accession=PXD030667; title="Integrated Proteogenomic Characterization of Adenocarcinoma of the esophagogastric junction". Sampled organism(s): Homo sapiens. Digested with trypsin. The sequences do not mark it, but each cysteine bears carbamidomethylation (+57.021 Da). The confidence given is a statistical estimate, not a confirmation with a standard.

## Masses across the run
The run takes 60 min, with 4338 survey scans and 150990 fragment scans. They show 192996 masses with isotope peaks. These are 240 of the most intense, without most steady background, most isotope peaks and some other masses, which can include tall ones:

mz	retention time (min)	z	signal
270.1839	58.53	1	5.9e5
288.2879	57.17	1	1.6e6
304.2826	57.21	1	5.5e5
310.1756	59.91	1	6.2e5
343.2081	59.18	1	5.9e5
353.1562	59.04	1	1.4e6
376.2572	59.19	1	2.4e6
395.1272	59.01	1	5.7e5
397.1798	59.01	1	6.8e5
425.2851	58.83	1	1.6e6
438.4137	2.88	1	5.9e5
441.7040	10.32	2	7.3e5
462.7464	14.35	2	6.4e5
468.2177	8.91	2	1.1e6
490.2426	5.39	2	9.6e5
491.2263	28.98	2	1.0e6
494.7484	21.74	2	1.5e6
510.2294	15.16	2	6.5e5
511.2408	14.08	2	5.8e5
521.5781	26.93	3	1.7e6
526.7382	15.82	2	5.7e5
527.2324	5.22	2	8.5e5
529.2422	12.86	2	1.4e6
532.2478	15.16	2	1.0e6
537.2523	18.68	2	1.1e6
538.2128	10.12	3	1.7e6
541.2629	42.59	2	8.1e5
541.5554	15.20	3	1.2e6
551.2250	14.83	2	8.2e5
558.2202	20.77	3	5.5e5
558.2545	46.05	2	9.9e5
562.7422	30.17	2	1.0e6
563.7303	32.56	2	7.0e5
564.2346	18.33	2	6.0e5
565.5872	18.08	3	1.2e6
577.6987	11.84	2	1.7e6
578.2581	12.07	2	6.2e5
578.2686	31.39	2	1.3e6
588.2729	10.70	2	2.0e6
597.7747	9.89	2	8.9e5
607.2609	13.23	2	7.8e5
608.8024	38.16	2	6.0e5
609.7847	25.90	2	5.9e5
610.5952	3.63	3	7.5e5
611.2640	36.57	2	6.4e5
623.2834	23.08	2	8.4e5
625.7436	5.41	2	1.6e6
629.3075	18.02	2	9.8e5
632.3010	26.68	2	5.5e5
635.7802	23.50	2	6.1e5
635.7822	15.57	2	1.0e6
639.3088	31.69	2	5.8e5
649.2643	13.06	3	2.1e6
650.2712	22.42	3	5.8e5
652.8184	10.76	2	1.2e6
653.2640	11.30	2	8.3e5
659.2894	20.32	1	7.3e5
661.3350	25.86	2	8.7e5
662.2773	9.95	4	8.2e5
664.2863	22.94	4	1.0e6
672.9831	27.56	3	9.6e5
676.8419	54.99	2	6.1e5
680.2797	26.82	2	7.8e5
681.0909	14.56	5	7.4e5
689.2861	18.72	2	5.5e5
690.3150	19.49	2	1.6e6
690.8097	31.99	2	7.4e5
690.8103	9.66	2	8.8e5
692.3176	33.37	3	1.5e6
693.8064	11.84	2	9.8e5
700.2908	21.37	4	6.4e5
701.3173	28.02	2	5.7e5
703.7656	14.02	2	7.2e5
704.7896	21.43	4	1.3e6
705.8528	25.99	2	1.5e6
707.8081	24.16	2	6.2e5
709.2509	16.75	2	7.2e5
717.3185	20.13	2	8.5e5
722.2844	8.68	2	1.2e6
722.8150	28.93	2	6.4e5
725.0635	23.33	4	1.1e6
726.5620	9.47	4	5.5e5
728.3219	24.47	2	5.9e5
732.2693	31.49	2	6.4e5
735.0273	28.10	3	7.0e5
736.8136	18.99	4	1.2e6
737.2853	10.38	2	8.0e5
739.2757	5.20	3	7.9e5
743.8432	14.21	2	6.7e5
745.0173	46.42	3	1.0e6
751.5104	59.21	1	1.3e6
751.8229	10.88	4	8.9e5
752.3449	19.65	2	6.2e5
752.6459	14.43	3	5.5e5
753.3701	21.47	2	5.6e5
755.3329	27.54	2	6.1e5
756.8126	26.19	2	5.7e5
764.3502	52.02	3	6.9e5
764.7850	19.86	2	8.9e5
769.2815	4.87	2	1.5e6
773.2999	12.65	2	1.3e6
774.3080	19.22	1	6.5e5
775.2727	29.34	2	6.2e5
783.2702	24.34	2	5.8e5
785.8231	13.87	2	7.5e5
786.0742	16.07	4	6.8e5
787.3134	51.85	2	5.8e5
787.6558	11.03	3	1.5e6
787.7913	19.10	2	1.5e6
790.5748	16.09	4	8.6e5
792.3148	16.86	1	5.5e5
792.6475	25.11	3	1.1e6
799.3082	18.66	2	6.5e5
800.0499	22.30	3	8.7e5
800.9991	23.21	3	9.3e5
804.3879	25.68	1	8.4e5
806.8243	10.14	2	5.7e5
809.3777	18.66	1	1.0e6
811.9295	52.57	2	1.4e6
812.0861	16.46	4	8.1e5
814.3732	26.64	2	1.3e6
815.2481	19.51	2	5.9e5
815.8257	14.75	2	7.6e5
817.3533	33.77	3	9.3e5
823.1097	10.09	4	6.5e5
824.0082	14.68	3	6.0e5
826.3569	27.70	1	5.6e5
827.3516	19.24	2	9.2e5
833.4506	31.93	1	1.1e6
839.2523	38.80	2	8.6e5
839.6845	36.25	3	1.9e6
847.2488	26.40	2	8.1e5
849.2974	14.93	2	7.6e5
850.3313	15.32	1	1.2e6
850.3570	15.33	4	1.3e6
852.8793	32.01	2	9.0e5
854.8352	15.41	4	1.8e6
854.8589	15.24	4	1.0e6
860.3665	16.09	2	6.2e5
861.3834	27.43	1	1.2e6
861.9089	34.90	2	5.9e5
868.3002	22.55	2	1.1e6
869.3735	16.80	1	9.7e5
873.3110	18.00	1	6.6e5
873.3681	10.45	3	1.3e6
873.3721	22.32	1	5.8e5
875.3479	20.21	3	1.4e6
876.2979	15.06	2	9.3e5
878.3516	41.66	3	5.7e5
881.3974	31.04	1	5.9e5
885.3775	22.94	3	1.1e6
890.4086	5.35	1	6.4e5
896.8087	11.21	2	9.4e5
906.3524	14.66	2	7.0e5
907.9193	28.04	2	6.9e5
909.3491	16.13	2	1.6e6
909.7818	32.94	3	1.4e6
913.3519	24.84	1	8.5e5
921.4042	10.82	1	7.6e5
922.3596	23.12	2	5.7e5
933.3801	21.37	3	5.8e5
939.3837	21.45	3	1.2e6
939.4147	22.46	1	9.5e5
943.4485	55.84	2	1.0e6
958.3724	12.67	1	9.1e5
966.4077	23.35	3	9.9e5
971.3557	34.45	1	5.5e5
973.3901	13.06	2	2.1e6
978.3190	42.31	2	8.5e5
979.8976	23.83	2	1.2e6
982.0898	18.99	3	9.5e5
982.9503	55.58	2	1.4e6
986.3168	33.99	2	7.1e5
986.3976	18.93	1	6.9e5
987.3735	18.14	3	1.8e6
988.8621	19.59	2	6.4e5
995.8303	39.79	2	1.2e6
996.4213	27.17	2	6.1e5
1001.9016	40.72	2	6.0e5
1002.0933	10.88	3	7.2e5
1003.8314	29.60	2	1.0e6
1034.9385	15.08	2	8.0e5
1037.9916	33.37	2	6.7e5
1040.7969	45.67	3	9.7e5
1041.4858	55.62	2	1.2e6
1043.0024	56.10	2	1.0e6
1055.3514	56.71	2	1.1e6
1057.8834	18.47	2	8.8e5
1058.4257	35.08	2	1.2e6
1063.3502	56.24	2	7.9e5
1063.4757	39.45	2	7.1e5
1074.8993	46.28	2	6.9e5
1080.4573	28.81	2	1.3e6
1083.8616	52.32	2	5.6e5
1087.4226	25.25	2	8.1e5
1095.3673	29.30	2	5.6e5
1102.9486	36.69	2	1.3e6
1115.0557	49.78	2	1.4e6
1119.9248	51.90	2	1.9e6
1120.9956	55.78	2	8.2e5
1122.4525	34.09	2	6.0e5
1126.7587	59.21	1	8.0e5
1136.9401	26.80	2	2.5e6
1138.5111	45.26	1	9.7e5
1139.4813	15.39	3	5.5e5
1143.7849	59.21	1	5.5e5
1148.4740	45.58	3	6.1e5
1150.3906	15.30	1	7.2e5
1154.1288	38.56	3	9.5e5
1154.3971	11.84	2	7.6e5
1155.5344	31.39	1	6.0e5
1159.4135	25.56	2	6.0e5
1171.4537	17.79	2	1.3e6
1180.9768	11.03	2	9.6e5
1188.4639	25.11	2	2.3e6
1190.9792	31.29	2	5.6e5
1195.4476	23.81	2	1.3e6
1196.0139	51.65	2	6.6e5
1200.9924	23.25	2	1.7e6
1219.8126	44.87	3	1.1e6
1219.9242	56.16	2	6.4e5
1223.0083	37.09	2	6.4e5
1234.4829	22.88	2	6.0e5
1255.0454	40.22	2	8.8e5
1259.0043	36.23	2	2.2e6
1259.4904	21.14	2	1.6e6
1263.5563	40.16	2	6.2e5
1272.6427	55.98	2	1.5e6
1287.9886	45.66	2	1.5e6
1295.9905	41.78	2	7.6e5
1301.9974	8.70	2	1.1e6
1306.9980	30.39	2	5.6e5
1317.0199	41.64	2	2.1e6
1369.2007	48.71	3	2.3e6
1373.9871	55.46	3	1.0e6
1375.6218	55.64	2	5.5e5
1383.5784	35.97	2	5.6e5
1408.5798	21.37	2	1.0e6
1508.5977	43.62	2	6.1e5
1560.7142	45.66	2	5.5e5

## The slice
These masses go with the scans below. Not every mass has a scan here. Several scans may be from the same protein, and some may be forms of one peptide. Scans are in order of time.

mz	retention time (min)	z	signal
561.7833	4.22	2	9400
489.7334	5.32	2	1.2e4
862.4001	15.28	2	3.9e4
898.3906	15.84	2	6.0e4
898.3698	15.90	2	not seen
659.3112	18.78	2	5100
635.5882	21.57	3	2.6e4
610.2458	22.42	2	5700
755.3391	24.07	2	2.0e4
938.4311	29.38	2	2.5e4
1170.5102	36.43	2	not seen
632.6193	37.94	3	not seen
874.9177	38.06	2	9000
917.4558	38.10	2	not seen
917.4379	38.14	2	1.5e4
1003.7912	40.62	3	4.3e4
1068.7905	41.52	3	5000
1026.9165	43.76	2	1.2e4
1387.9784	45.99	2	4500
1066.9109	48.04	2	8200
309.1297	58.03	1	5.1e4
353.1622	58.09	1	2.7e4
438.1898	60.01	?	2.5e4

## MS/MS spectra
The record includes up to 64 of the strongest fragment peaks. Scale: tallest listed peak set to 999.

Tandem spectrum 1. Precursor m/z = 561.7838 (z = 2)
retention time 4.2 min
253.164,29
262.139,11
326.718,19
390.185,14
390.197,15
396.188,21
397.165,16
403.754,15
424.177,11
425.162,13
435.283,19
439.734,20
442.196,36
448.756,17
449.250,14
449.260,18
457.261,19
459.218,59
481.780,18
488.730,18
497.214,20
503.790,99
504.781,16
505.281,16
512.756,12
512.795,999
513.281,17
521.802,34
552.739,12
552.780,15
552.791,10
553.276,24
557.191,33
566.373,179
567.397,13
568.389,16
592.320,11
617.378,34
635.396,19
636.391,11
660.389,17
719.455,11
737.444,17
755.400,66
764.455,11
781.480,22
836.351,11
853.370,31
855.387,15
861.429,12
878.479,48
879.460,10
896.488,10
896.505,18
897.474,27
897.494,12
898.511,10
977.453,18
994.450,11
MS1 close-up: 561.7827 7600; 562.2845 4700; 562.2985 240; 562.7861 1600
Peak assignments: 262.139 y2, 390.197 y3, 557.191 y4, 853.370 y7, 566.373 b5, 861.429 b7, 488.730 b8(2+), 459.218 y4-H3PO4, 755.400 y7-H3PO4, 836.351 y7-NH3, 253.164 b2-NH3, 635.396 b6-H3PO4, 878.479 b8-H3PO4, 512.795 p-H3PO4(2+), 552.780 p-H2O(2+), 553.276 p-NH3(2+)
Putative peptide: LRPAKS(ph)QDK [99%]
Source protein: SH3 and PX domain-containing protein 2B (SH3PXD2B, A1X283)

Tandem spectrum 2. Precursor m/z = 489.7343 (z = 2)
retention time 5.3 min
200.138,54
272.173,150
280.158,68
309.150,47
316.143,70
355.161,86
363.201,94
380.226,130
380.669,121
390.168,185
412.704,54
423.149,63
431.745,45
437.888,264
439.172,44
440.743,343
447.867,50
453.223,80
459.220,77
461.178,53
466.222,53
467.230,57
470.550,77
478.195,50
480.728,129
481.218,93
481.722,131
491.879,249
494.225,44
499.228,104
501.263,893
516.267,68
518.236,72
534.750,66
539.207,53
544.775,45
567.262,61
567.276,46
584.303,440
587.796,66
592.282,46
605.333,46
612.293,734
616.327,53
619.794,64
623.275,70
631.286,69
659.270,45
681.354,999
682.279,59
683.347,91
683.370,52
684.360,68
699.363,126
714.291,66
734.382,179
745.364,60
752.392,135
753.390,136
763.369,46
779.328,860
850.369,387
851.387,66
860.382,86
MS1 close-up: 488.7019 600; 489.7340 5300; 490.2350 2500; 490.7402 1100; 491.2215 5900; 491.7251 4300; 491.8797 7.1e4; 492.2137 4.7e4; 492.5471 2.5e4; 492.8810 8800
Peak assignments: 501.263 y4, 682.279 y5, 779.328 y6, 390.168 y6(2+), 850.369 y7, 200.138 b2, 584.303 y5-H3PO4, 681.354 y6-H3PO4, 752.392 y7-H3PO4, 380.226 b4-H3PO4, 461.178 b4-NH3, 605.333 b6-H3PO4, 734.382 b7-H3PO4, 440.743 p-H3PO4(2+), 480.728 p-H2O(2+), 481.218 p-NH3(2+), 355.161 int(PQE)
Putative peptide: KAPT(ph)PQEK [99%]
Source protein: General transcription factor IIF subunit 1 (GTF2F1, P35269)

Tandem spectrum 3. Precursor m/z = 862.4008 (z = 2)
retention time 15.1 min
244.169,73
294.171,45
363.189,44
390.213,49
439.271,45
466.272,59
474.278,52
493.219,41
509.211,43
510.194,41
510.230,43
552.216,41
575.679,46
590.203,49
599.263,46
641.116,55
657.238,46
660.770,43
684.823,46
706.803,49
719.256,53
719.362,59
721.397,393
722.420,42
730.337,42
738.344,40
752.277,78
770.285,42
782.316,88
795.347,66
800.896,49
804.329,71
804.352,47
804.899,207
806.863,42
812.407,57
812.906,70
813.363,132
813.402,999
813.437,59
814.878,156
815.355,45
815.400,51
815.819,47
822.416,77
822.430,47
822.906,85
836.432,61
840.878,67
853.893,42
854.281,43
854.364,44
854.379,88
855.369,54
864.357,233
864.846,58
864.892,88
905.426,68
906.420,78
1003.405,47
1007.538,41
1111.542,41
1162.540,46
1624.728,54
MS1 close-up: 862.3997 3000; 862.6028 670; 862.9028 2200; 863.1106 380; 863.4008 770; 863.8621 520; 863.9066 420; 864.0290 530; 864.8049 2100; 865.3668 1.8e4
Peak assignments: 466.272 y4, 721.397 y7, 294.171 b2, 590.203 b4, 706.803 y13-NH3(2+), 363.189 b3-H3PO4, 719.362 b6-H3PO4, 812.906 p-H3PO4(2+), 813.402 p-H3PO4(2+) isotope
Putative peptide: RHS(ph)EQVANGPTPPPR selected as M+1 [80%]
Source protein: Protein FAM83G (FAM83G, A6ND36), if the peptide is right

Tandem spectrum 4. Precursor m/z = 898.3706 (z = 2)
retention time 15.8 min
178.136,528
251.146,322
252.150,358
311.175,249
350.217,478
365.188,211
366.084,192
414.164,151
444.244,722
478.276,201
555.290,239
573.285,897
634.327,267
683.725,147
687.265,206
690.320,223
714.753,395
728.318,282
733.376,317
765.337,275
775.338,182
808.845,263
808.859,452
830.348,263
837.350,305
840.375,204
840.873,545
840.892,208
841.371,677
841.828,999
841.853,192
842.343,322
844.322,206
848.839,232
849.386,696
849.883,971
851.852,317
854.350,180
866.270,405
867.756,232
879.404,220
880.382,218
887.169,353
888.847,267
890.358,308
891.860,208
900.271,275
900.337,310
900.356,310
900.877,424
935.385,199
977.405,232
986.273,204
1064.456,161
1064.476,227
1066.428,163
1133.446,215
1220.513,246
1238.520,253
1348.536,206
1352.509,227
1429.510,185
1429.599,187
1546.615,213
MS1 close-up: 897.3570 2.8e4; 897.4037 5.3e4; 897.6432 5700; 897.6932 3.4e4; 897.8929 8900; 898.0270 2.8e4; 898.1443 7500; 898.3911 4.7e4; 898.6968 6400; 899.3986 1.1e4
Peak assignments: 444.244 y4, 573.285 y5, 775.338 y7, 977.405 y9, 841.828 y15(2+), 251.146 b2, 350.217 b3, 478.276 b4, 1352.509 b12, 1133.446 y11-H3PO4, 1348.536 y13-H3PO4, 1429.510 y13-NH3, 714.753 y13-H2O(2+), 634.327 b6-H2O, 849.386 p-H3PO4(2+), 849.883 p-H3PO4(2+) isotope
Putative peptide: IHVQSSS(ph)DSSDEPAEK [35%]; IHVQSS(ph)SDSSDEPAEK [30%]; IHVQS(ph)SSDSSDEPAEK [25%]
The doubt is over which residue is modified.
Source protein: Cotranscriptional regulator ARB2A (ARB2A, Q8WUF8)

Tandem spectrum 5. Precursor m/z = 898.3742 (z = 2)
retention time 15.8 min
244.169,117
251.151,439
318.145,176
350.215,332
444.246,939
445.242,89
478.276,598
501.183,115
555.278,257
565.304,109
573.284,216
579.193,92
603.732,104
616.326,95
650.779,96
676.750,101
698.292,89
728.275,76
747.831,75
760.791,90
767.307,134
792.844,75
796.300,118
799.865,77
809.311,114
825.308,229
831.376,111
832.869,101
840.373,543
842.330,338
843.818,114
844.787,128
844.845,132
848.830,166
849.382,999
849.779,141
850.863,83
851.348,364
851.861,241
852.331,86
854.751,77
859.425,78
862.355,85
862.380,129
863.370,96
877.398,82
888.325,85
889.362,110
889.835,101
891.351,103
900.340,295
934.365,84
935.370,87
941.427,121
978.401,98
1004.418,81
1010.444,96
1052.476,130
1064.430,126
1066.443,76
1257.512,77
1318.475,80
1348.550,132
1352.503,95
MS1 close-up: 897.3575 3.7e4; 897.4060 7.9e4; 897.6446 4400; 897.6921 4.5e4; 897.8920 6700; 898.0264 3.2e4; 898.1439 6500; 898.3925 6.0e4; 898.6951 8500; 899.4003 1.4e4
Peak assignments: 444.246 y4, 573.284 y5, 862.380 y8, 1064.430 y10, 1318.475 y12, 251.151 b2, 350.215 b3, 478.276 b4, 565.304 b5, 934.365 b8, 1352.503 b12, 676.750 b12(2+), 760.791 b14(2+), 825.308 b15(2+), 555.278 y5-H2O, 1348.550 y13-H3PO4, 792.844 y15-H3PO4(2+), 1010.444 b10-H3PO4, 849.382 p-H3PO4(2+), 889.362 p-H2O(2+), 935.370 b8 isotope
Putative peptide: IHVQSS(ph)SDSSDEPAEK [90%]; IHVQS(ph)SSDSSDEPAEK [5%]
The doubt is over which residue is modified.
Source protein: Cotranscriptional regulator ARB2A (ARB2A, Q8WUF8)

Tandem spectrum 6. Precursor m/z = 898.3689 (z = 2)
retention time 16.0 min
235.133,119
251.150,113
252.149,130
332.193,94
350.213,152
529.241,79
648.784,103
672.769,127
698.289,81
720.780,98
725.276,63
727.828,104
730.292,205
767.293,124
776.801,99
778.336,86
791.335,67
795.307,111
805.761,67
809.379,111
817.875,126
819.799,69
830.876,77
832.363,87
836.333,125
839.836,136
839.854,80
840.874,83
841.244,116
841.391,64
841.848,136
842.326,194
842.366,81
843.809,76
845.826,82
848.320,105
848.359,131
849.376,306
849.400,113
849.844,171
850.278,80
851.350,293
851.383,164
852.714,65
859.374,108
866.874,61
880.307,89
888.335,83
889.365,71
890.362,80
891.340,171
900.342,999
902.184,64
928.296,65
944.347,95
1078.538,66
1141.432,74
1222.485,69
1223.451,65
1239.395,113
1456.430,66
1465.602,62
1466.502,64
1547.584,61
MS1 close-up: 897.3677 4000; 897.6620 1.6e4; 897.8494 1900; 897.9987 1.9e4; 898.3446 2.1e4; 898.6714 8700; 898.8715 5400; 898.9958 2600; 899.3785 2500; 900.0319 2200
Peak assignments: 251.150 b2, 350.213 b3, 1223.451 b11, 725.276 b13(2+), 849.376 p-H3PO4(2+), 889.365 p-H2O(2+)
Putative peptide: IHVQSSS(ph)DSSDEPAEK [25%]; IHVQSS(ph)SDSSDEPAEK [15%]; IHVQS(ph)SSDSSDEPAEK [15%]; IHVQSSSDS(ph)SDEPAEK [15%]
The doubt is over which residue is modified.
Source protein: Cotranscriptional regulator ARB2A (ARB2A, Q8WUF8), if the peptide is right

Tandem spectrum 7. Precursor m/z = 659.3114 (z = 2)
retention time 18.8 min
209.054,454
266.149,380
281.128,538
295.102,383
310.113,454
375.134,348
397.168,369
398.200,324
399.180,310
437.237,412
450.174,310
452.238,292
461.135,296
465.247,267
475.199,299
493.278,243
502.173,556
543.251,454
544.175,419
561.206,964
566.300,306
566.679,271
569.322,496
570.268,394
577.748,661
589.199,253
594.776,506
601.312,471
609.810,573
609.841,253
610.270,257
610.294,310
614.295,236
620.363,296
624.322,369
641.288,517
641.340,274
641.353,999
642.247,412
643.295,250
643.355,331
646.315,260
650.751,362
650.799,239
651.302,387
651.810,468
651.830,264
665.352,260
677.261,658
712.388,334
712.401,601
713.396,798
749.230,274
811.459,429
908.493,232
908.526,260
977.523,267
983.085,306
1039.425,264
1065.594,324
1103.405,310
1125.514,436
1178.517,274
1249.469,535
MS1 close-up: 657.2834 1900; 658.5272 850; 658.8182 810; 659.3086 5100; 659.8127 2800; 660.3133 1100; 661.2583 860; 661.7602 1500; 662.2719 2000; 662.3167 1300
Peak assignments: 641.353 y6, 712.401 y7, 811.459 y8, 908.526 y9, 677.261 b6, 624.322 y6-NH3, 977.523 y10-H3PO4, 589.199 b5-NH3, 650.799 p-NH3(2+)
Putative peptide: QNS(ph)PVAPTAQPK [90%]
Source protein: Coiled-coil and C2 domain-containing protein 1A (CC2D1A, Q6P1N0)

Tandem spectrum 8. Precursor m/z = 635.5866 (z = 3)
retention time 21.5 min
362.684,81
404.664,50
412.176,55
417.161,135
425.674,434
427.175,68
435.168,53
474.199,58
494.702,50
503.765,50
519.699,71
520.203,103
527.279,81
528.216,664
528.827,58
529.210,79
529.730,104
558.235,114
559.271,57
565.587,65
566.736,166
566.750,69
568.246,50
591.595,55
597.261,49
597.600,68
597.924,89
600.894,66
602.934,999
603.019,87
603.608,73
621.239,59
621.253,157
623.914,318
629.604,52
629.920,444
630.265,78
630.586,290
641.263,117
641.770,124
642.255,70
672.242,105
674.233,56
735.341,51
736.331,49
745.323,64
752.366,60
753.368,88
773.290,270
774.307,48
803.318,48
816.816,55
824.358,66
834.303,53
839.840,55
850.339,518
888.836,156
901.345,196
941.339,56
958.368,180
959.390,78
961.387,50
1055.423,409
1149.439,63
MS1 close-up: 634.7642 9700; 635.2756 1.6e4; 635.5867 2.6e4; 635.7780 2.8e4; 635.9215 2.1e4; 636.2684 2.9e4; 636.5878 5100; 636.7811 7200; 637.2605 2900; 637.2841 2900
Peak assignments: no ion series assigned
Putative peptide: none found

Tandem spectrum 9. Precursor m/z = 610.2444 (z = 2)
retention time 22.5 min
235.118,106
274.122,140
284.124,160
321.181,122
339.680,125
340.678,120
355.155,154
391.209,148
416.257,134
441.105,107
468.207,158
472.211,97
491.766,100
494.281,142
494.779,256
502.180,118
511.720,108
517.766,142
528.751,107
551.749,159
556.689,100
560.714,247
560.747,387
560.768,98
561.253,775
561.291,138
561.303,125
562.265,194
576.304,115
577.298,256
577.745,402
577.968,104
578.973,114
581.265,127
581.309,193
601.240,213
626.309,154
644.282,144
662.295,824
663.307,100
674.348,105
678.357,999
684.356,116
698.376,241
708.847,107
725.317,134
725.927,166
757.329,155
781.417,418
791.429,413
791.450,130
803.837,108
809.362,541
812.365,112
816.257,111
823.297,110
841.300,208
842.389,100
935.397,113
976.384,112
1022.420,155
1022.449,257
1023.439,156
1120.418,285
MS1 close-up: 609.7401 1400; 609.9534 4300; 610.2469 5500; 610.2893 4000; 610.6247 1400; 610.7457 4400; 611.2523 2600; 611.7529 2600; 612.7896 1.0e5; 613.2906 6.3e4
Peak assignments: 321.181 y3, 662.295 y6, 809.362 y7, 976.384 y8, 1120.418 y10, 560.714 y10(2+), 274.122 y5-H2O(2+), 644.282 y6-H2O, 935.397 y9-H3PO4, 468.207 y9-H3PO4(2+), 1022.449 y10-H3PO4, 511.720 y10-H3PO4(2+), 561.253 p-H3PO4(2+), 601.240 p-H2O(2+)
Putative peptide: VSGS(ph)FPEDSSK [85%]; VS(ph)GSFPEDSSK [15%]
The doubt is over which residue is modified.
Source protein: Syntaxin-7 (STX7, O15400)

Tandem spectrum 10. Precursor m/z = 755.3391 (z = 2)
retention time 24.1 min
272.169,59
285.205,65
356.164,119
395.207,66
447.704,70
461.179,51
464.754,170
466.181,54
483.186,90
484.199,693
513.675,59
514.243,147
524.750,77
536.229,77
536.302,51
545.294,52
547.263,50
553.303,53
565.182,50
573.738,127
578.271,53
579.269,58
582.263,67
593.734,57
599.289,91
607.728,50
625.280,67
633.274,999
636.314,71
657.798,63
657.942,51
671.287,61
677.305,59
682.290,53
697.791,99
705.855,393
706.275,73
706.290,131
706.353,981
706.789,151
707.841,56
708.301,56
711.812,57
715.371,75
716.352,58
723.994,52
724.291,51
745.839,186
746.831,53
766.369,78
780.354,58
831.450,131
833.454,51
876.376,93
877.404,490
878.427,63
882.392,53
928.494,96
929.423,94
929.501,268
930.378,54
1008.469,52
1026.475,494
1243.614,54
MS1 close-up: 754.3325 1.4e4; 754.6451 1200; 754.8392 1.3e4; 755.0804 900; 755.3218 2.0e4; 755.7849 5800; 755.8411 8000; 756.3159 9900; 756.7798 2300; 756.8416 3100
Peak assignments: 272.169 y2, 536.229 y4, 633.274 y5, 929.423 y8, 1026.475 y9, 578.271 y10(2+), 671.287 y12(2+), 484.199 b5, 877.404 b9, 831.450 y8-H3PO4, 928.494 y9-H3PO4, 1008.469 y9-H2O, 464.754 y9-H3PO4(2+), 1243.614 y12-H3PO4, 706.353 p-H3PO4(2+), 746.831 p-NH3(2+)
Putative peptide: PAGEEPPAQPPS(ph)PR [99%]
Source protein: WD repeat- and FYVE domain-containing protein 4 (WDFY4, Q6ZS81)

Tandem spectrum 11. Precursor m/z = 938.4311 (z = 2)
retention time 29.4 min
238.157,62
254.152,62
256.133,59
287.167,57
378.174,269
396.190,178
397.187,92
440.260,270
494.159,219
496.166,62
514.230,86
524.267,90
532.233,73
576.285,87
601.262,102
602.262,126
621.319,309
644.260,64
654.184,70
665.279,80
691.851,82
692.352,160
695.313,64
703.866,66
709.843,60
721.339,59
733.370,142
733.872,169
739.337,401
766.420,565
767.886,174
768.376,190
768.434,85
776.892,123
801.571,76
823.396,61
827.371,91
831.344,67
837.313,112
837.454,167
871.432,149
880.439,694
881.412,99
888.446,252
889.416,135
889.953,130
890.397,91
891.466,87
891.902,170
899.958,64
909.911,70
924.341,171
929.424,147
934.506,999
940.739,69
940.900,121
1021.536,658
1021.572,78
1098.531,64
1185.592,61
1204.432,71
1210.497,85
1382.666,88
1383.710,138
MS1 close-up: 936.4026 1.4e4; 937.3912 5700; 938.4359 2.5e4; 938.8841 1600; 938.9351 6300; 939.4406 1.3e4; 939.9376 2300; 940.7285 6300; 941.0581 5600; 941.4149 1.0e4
Peak assignments: 440.260 y4, 766.420 y7, 837.454 y8, 934.506 y9, 1021.536 y10, 691.851 y13(2+), 909.911 y17(2+), 494.159 b5, 733.370 y14-H3PO4(2+), 776.892 y15-H3PO4(2+), 396.190 b5-H3PO4, 837.313 b8-H2O, 924.341 b9-H2O, 929.424 p-H2O(2+), 733.872 y14-H3PO4(2+) isotope
Putative peptide: GPAST(ph)PTYSPAPTQPAPR [95%]
Source protein: Coiled-coil and C2 domain-containing protein 1A (CC2D1A, Q6P1N0)

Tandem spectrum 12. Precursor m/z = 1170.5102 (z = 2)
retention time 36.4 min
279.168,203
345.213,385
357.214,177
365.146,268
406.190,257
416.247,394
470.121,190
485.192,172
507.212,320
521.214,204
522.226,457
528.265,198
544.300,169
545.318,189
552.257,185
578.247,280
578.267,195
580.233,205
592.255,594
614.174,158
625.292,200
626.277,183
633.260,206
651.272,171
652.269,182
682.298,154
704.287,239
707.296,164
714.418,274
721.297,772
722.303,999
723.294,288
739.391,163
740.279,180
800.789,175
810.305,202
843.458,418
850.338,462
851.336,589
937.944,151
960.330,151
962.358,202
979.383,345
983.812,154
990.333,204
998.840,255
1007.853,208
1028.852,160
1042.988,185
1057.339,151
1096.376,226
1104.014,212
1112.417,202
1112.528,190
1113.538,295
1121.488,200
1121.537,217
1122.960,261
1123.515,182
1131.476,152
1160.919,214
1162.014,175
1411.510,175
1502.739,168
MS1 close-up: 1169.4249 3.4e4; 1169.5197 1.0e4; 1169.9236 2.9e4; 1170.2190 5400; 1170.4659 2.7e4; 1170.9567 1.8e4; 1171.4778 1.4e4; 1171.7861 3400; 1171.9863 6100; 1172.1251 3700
Peak assignments: 345.213 y3, 416.247 y4, 544.300 y5, 714.418 y7, 843.458 y8, 1502.739 y15, 470.121 b4, 1121.537 p-H3PO4(2+), 1162.014 p-NH3(2+)
Putative peptide: NTSS(ph)PEAAAEGDSTVEGLQAPTK [65%]; NTS(ph)SPEAAAEGDSTVEGLQAPTK [15%]; NT(ph)SSPEAAAEGDSTVEGLQAPTK [5%]
The doubt is over which residue is modified.
Source protein: WD repeat- and FYVE domain-containing protein 4 (WDFY4, Q6ZS81)

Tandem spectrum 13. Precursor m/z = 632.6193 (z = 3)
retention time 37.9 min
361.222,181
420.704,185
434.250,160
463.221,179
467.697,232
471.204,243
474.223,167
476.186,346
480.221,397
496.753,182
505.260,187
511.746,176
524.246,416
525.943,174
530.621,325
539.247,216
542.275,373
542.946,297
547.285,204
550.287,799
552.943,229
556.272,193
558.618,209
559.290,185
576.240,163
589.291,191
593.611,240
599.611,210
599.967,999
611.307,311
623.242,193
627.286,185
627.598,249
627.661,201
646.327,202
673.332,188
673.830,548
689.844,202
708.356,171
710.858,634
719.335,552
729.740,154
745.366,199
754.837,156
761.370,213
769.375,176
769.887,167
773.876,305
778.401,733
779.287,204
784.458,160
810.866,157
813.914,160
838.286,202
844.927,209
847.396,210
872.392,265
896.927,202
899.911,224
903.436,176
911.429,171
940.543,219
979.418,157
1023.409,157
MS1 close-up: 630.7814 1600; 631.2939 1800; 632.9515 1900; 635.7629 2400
Peak assignments: 361.222 y3, 761.370 y7, 550.287 y11(2+), 710.858 y14(2+), 899.911 y18(2+), 476.186 b10(2+), 745.366 y15-H3PO4(2+), 773.876 y16-H3PO4(2+), 779.287 b8-H2O, 719.335 b16-H3PO4(2+), 599.967 p-H3PO4(3+)
Putative peptide: PGPGS(ph)PSHPGALDLDGVSR [55%]
Source protein: SH3 and PX domain-containing protein 2B (SH3PXD2B, A1X283), if the peptide is right

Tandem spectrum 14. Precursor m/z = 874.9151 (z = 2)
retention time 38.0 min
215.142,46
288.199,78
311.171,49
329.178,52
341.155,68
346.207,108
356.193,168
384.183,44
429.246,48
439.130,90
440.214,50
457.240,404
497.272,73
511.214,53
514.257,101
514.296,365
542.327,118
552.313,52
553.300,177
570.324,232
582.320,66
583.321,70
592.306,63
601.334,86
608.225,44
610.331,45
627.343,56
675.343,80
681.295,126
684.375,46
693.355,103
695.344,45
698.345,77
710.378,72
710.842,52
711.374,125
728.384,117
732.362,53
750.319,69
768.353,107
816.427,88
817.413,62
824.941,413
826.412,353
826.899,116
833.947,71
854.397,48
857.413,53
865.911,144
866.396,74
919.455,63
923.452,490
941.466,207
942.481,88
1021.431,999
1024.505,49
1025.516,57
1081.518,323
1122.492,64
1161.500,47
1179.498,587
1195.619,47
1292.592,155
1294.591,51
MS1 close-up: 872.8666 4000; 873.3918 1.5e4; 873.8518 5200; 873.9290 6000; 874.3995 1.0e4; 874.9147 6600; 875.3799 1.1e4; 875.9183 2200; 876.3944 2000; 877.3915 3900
Peak assignments: 288.199 y2, 514.296 y4, 681.295 y5, 1021.431 y8, 511.214 y8(2+), 1122.492 y9, 1179.498 y10, 1292.592 y11, 215.142 b2, 329.178 b3, 457.240 b4, 570.324 b5, 627.343 b6, 728.384 b7, 497.272 y4-NH3, 583.321 y5-H3PO4, 698.345 y6-H3PO4, 826.412 y7-H3PO4, 923.452 y8-H3PO4, 1024.505 y9-H3PO4, 1081.518 y10-H3PO4, 1161.500 y10-H2O, 311.171 b3-H2O, 440.214 b4-NH3, 552.313 b5-H2O, 553.300 b5-NH3, 610.331 b6-NH3, 710.378 b7-H2O, 711.374 b7-NH3, 429.246 a4, 542.327 a5, 865.911 p-H2O(2+), 866.396 p-NH3(2+), 356.193 int(LNQ), 384.183 int(GTPQ), 1025.516 y9-H3PO4 isotope
Putative peptide: TLNQLGTPQDS(ph)PELR [99%]
Source protein: Syntaxin-7 (STX7, O15400)

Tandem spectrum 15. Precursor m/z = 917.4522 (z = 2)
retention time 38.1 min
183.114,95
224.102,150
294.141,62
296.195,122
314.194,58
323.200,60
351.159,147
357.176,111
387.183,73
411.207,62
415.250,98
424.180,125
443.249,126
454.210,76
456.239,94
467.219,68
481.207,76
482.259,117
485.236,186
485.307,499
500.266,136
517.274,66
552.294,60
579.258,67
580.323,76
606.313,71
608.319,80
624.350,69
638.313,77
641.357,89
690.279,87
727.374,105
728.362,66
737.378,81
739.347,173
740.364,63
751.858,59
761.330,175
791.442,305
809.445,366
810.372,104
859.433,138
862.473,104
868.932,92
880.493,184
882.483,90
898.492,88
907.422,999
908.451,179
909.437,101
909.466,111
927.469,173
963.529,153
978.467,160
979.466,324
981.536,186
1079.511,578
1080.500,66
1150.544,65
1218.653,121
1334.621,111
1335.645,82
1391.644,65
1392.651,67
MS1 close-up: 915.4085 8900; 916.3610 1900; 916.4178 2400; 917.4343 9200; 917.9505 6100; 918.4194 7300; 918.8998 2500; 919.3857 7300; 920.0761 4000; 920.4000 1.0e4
Peak assignments: 485.307 y5, 739.347 y7, 810.372 y8, 907.422 y9, 454.210 y9(2+), 978.467 y10, 1079.511 y11, 1150.544 y12, 1334.621 y14, 1391.644 y15, 443.249 b4, 500.266 b5, 927.469 b10, 641.357 y7-H3PO4, 809.445 y9-H3PO4, 880.493 y10-H3PO4, 981.536 y11-H3PO4, 751.858 y16-H2O(2+), 183.114 b2-H2O, 296.195 b3-H2O, 482.259 b5-H2O, 737.378 b8-H2O, 909.466 b10-H2O, 415.250 a4, 908.451 p-H2O(2+), 357.176 int(PSAT), 1392.651 y15 isotope
Putative peptide: VTLEGPSATAPASS(ph)PGLAK [85%]; VTLEGPSATAPAS(ph)SPGLAK [10%]
The doubt is over which residue is modified.
Source protein: Coiled-coil and C2 domain-containing protein 1A (CC2D1A, Q6P1N0)

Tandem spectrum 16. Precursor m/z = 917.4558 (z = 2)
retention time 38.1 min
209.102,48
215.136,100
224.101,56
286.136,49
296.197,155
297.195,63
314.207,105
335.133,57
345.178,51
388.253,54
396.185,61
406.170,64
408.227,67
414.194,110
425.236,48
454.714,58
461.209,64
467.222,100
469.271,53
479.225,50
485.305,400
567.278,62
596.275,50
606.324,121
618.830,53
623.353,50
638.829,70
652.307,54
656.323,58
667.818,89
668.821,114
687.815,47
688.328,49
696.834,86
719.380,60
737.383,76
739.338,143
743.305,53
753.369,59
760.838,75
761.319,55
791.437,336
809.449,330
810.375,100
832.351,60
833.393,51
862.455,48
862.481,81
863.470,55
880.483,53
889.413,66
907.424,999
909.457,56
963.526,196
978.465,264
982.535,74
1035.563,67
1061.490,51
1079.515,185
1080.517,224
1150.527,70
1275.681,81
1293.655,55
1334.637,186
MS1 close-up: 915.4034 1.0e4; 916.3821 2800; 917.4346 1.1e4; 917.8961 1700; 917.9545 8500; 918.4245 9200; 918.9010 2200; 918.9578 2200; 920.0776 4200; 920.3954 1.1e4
Same precursor as scan 15 and at about the same time. The peaks in common include that scan's y5, y7, y8, y9, y10, y11 and y14.
Peak assignments: 388.253 y4, 485.305 y5, 652.307 y6, 739.338 y7, 810.375 y8, 907.424 y9, 978.465 y10, 1079.515 y11, 1334.637 y14, 667.818 y14(2+), 314.207 b3, 809.449 y9-H3PO4, 889.413 y9-H2O, 880.483 y10-H3PO4, 1061.490 y11-H2O, 618.830 y14-H3PO4(2+), 687.815 y15-NH3(2+), 296.197 b3-H2O, 425.236 b4-H2O, 737.383 b8-H2O, 909.457 b10-H2O, 1080.517 y11 isotope
Putative peptide: VTLEGPSATAPASS(ph)PGLAK [95%]
Source protein: Coiled-coil and C2 domain-containing protein 1A (CC2D1A, Q6P1N0)

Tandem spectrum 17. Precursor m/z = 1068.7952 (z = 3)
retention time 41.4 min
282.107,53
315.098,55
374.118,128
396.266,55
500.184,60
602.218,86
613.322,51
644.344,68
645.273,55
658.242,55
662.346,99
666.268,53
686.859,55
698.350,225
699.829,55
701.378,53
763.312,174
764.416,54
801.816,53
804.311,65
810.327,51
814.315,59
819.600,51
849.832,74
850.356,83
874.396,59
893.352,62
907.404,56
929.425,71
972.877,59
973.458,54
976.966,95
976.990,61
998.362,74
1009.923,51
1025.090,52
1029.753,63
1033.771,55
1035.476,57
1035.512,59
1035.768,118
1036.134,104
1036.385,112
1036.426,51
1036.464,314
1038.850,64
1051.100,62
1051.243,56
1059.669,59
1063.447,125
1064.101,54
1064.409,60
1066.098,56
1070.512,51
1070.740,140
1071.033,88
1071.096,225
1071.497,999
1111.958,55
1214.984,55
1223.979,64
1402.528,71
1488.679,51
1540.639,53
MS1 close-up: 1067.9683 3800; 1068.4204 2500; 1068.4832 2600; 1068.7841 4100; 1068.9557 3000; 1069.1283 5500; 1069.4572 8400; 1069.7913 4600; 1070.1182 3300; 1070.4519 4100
Peak assignments: 698.350 y12(2+), 804.311 b15(2+), 998.362 b10-H2O, 500.184 b10-NH3(2+), 1036.134 p-H3PO4(3+), 1036.464 p-H3PO4(3+) isotope
Putative peptide: KASS(ph)DMSASAGYEEISDPDMEEKPSLPPR [15%]; KASSDMS(ph)ASAGYEEISDPDMEEKPSLPPR [15%]; KASSDMSASAGY(ph)EEISDPDMEEKPSLPPR [10%]; KAS(ph)SDMSASAGYEEISDPDMEEKPSLPPR [10%]
The doubt is over which residue is modified.
Source protein: SH3 and PX domain-containing protein 2B (SH3PXD2B, A1X283), if the peptide is right

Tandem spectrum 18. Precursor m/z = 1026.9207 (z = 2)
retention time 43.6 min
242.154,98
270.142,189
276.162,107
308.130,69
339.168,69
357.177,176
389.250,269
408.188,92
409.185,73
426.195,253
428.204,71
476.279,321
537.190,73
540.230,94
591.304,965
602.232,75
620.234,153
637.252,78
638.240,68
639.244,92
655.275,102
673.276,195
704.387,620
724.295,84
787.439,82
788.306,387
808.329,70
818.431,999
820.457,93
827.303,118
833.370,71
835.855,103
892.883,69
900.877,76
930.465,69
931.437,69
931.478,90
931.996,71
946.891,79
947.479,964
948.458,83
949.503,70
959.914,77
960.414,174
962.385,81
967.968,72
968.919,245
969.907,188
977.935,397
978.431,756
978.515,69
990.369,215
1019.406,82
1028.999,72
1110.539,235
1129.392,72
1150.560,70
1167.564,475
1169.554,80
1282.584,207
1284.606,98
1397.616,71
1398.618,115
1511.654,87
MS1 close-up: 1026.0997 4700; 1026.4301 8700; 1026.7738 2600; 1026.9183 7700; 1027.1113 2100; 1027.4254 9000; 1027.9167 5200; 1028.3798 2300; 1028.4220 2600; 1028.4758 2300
Peak assignments: 276.162 y2, 389.250 y3, 476.279 y4, 591.304 y5, 704.387 y6, 818.431 y7, 947.479 y8, 1110.539 y9, 1167.564 y10, 1282.584 y11, 1397.616 y12, 1511.654 y13, 930.465 y8-NH3, 270.142 b3-H2O, 357.177 b4-H3PO4, 673.276 b7-H3PO4, 788.306 b8-H3PO4, 977.935 p-H3PO4(2+), 978.431 p-H3PO4(2+) isotope, 1398.618 y12 isotope
Putative peptide: SSLS(ph)SNDDGYENIDSLTR [45%]; S(ph)SLSSNDDGYENIDSLTR [25%]; SS(ph)LSSNDDGYENIDSLTR [20%]; SSLSS(ph)NDDGYENIDSLTR [10%]
The doubt is over which residue is modified.
Source protein: Germinal center-associated signaling and motility-like protein (GCSAML, Q5JQS6)

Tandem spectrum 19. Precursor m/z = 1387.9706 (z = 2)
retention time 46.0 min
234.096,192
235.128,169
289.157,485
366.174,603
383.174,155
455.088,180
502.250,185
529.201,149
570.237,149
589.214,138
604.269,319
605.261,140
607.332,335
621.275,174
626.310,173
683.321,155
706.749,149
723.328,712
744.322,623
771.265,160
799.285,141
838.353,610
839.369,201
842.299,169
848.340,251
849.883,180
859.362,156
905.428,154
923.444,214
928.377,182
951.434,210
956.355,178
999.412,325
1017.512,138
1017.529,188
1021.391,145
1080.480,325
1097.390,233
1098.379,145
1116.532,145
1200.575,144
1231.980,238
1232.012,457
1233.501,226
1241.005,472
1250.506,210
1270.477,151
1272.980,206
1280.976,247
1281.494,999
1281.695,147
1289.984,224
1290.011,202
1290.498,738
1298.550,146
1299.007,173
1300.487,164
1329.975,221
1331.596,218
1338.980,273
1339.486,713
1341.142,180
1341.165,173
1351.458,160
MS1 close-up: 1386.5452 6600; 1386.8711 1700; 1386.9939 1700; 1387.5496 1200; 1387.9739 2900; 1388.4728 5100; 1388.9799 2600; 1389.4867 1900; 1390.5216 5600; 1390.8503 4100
Peak assignments: 289.157 y3, 604.269 y6, 771.265 y7, 842.299 y8, 366.174 b3, 723.328 b6, 838.353 b7, 951.434 b8, 1080.480 b9, 1298.550 b11, 744.322 y8-H3PO4, 1097.390 y11-H3PO4, 923.444 a8, 1338.980 p-H3PO4(2+), 1339.486 p-H3PO4(2+) isotope
Putative peptide: IHDLEDDLEMSS(ph)DAS(ph)DAS(ph)GEEGGR [85%]; IHDLEDDLEMS(ph)SDAS(ph)DAS(ph)GEEGGR [5%]
The doubt is over which residue is modified.
Source protein: General transcription factor IIF subunit 1 (GTF2F1, P35269)

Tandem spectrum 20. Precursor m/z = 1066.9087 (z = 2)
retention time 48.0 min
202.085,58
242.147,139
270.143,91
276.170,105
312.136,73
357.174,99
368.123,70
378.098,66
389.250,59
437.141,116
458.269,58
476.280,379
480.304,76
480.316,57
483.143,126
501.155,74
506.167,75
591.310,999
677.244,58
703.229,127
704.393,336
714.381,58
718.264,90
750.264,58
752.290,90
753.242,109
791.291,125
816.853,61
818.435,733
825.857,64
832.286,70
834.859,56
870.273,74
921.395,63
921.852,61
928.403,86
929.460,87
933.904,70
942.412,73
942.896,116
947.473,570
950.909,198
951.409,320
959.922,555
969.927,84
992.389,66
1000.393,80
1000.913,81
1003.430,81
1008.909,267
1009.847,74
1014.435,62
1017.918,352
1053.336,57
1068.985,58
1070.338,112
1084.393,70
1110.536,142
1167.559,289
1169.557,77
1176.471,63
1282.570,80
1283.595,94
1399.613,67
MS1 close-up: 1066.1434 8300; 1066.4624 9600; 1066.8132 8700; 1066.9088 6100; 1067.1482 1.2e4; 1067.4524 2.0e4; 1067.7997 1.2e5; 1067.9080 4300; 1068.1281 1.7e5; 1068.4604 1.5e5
Peak assignments: 276.170 y2, 389.250 y3, 476.280 y4, 591.310 y5, 704.393 y6, 818.435 y7, 947.473 y8, 1110.536 y9, 1167.559 y10, 1282.570 y11, 368.123 b3, 458.269 y4-H2O, 929.460 y8-H2O, 270.143 b3-H3PO4, 357.174 b4-H3PO4, 437.141 b4-H2O, 753.242 b7-H3PO4, 1017.918 p-H3PO4(2+)
Putative peptide: SS(ph)LSS(ph)NDDGYENIDSLTR [30%]; SS(ph)LS(ph)SNDDGYENIDSLTR [20%]; S(ph)SLSS(ph)NDDGYENIDSLTR [20%]; S(ph)SLS(ph)SNDDGYENIDSLTR [15%]
The doubt is over which residue is modified.
Source protein: Germinal center-associated signaling and motility-like protein (GCSAML, Q5JQS6)

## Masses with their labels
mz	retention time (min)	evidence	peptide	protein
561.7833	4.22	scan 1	LRPAKS(ph)QDK	SH3PXD2B
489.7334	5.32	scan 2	KAPT(ph)PQEK	GTF2F1
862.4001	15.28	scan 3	RHS(ph)EQVANGPTPPPR selected as M+1 (uncertain)	FAM83G, if the peptide is right
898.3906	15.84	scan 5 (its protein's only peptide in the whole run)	IHVQSS(ph)SDSSDEPAEK (site uncertain)	ARB2A (rests on one peptide)
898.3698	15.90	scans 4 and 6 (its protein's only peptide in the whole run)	IHVQSSS(ph)DSSDEPAEK (site uncertain)	ARB2A (rests on one peptide)
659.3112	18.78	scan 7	QNS(ph)PVAPTAQPK	CC2D1A
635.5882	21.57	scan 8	unlabelled	-
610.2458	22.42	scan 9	VSGS(ph)FPEDSSK (site uncertain)	STX7
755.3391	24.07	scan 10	PAGEEPPAQPPS(ph)PR	WDFY4
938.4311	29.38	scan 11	GPAST(ph)PTYSPAPTQPAPR	CC2D1A
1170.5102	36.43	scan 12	NTSS(ph)PEAAAEGDSTVEGLQAPTK (site uncertain)	WDFY4
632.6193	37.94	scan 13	PGPGS(ph)PSHPGALDLDGVSR (uncertain)	SH3PXD2B, if the peptide is right
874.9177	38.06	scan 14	TLNQLGTPQDS(ph)PELR	STX7
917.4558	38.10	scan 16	VTLEGPSATAPASS(ph)PGLAK	CC2D1A
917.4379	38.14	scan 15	VTLEGPSATAPASS(ph)PGLAK (site uncertain)	CC2D1A
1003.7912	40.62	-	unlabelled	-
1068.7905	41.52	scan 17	KASS(ph)DMSASAGYEEISDPDMEEKPSLPPR (only a guess)	SH3PXD2B, if the peptide is right
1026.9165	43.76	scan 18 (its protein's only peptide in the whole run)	SSLS(ph)SNDDGYENIDSLTR (site uncertain)	GCSAML (rests on one peptide)
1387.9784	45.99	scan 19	IHDLEDDLEMSS(ph)DAS(ph)DAS(ph)GEEGGR (site uncertain)	GTF2F1
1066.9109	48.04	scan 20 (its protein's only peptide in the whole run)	SS(ph)LSS(ph)NDDGYENIDSLTR (site uncertain)	GCSAML (rests on one peptide)
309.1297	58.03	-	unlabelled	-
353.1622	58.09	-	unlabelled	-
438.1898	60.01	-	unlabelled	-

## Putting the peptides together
- Scans 2 and 19: 2 peptides of General transcription factor IIF subunit 1 (GTF2F1, P35269). These scans cover residues 207-230 and 328-335 of its 517 residues.
- Scans 7, 11, 15 and 16: 3 peptides of Coiled-coil and C2 domain-containing protein 1A (CC2D1A, Q6P1N0). These scans cover residues 200-217, 226-244 and 453-464 of its 951 residues.
- Scans 9 and 14: 2 peptides of Syntaxin-7 (STX7, O15400). These scans cover residues 35-49 and 128-138 of its 261 residues.
- Scans 10 and 12: 2 peptides of WD repeat- and FYVE domain-containing protein 4 (WDFY4, Q6ZS81). These scans cover residues 1844-1866 and 3112-3125 of its 3184 residues.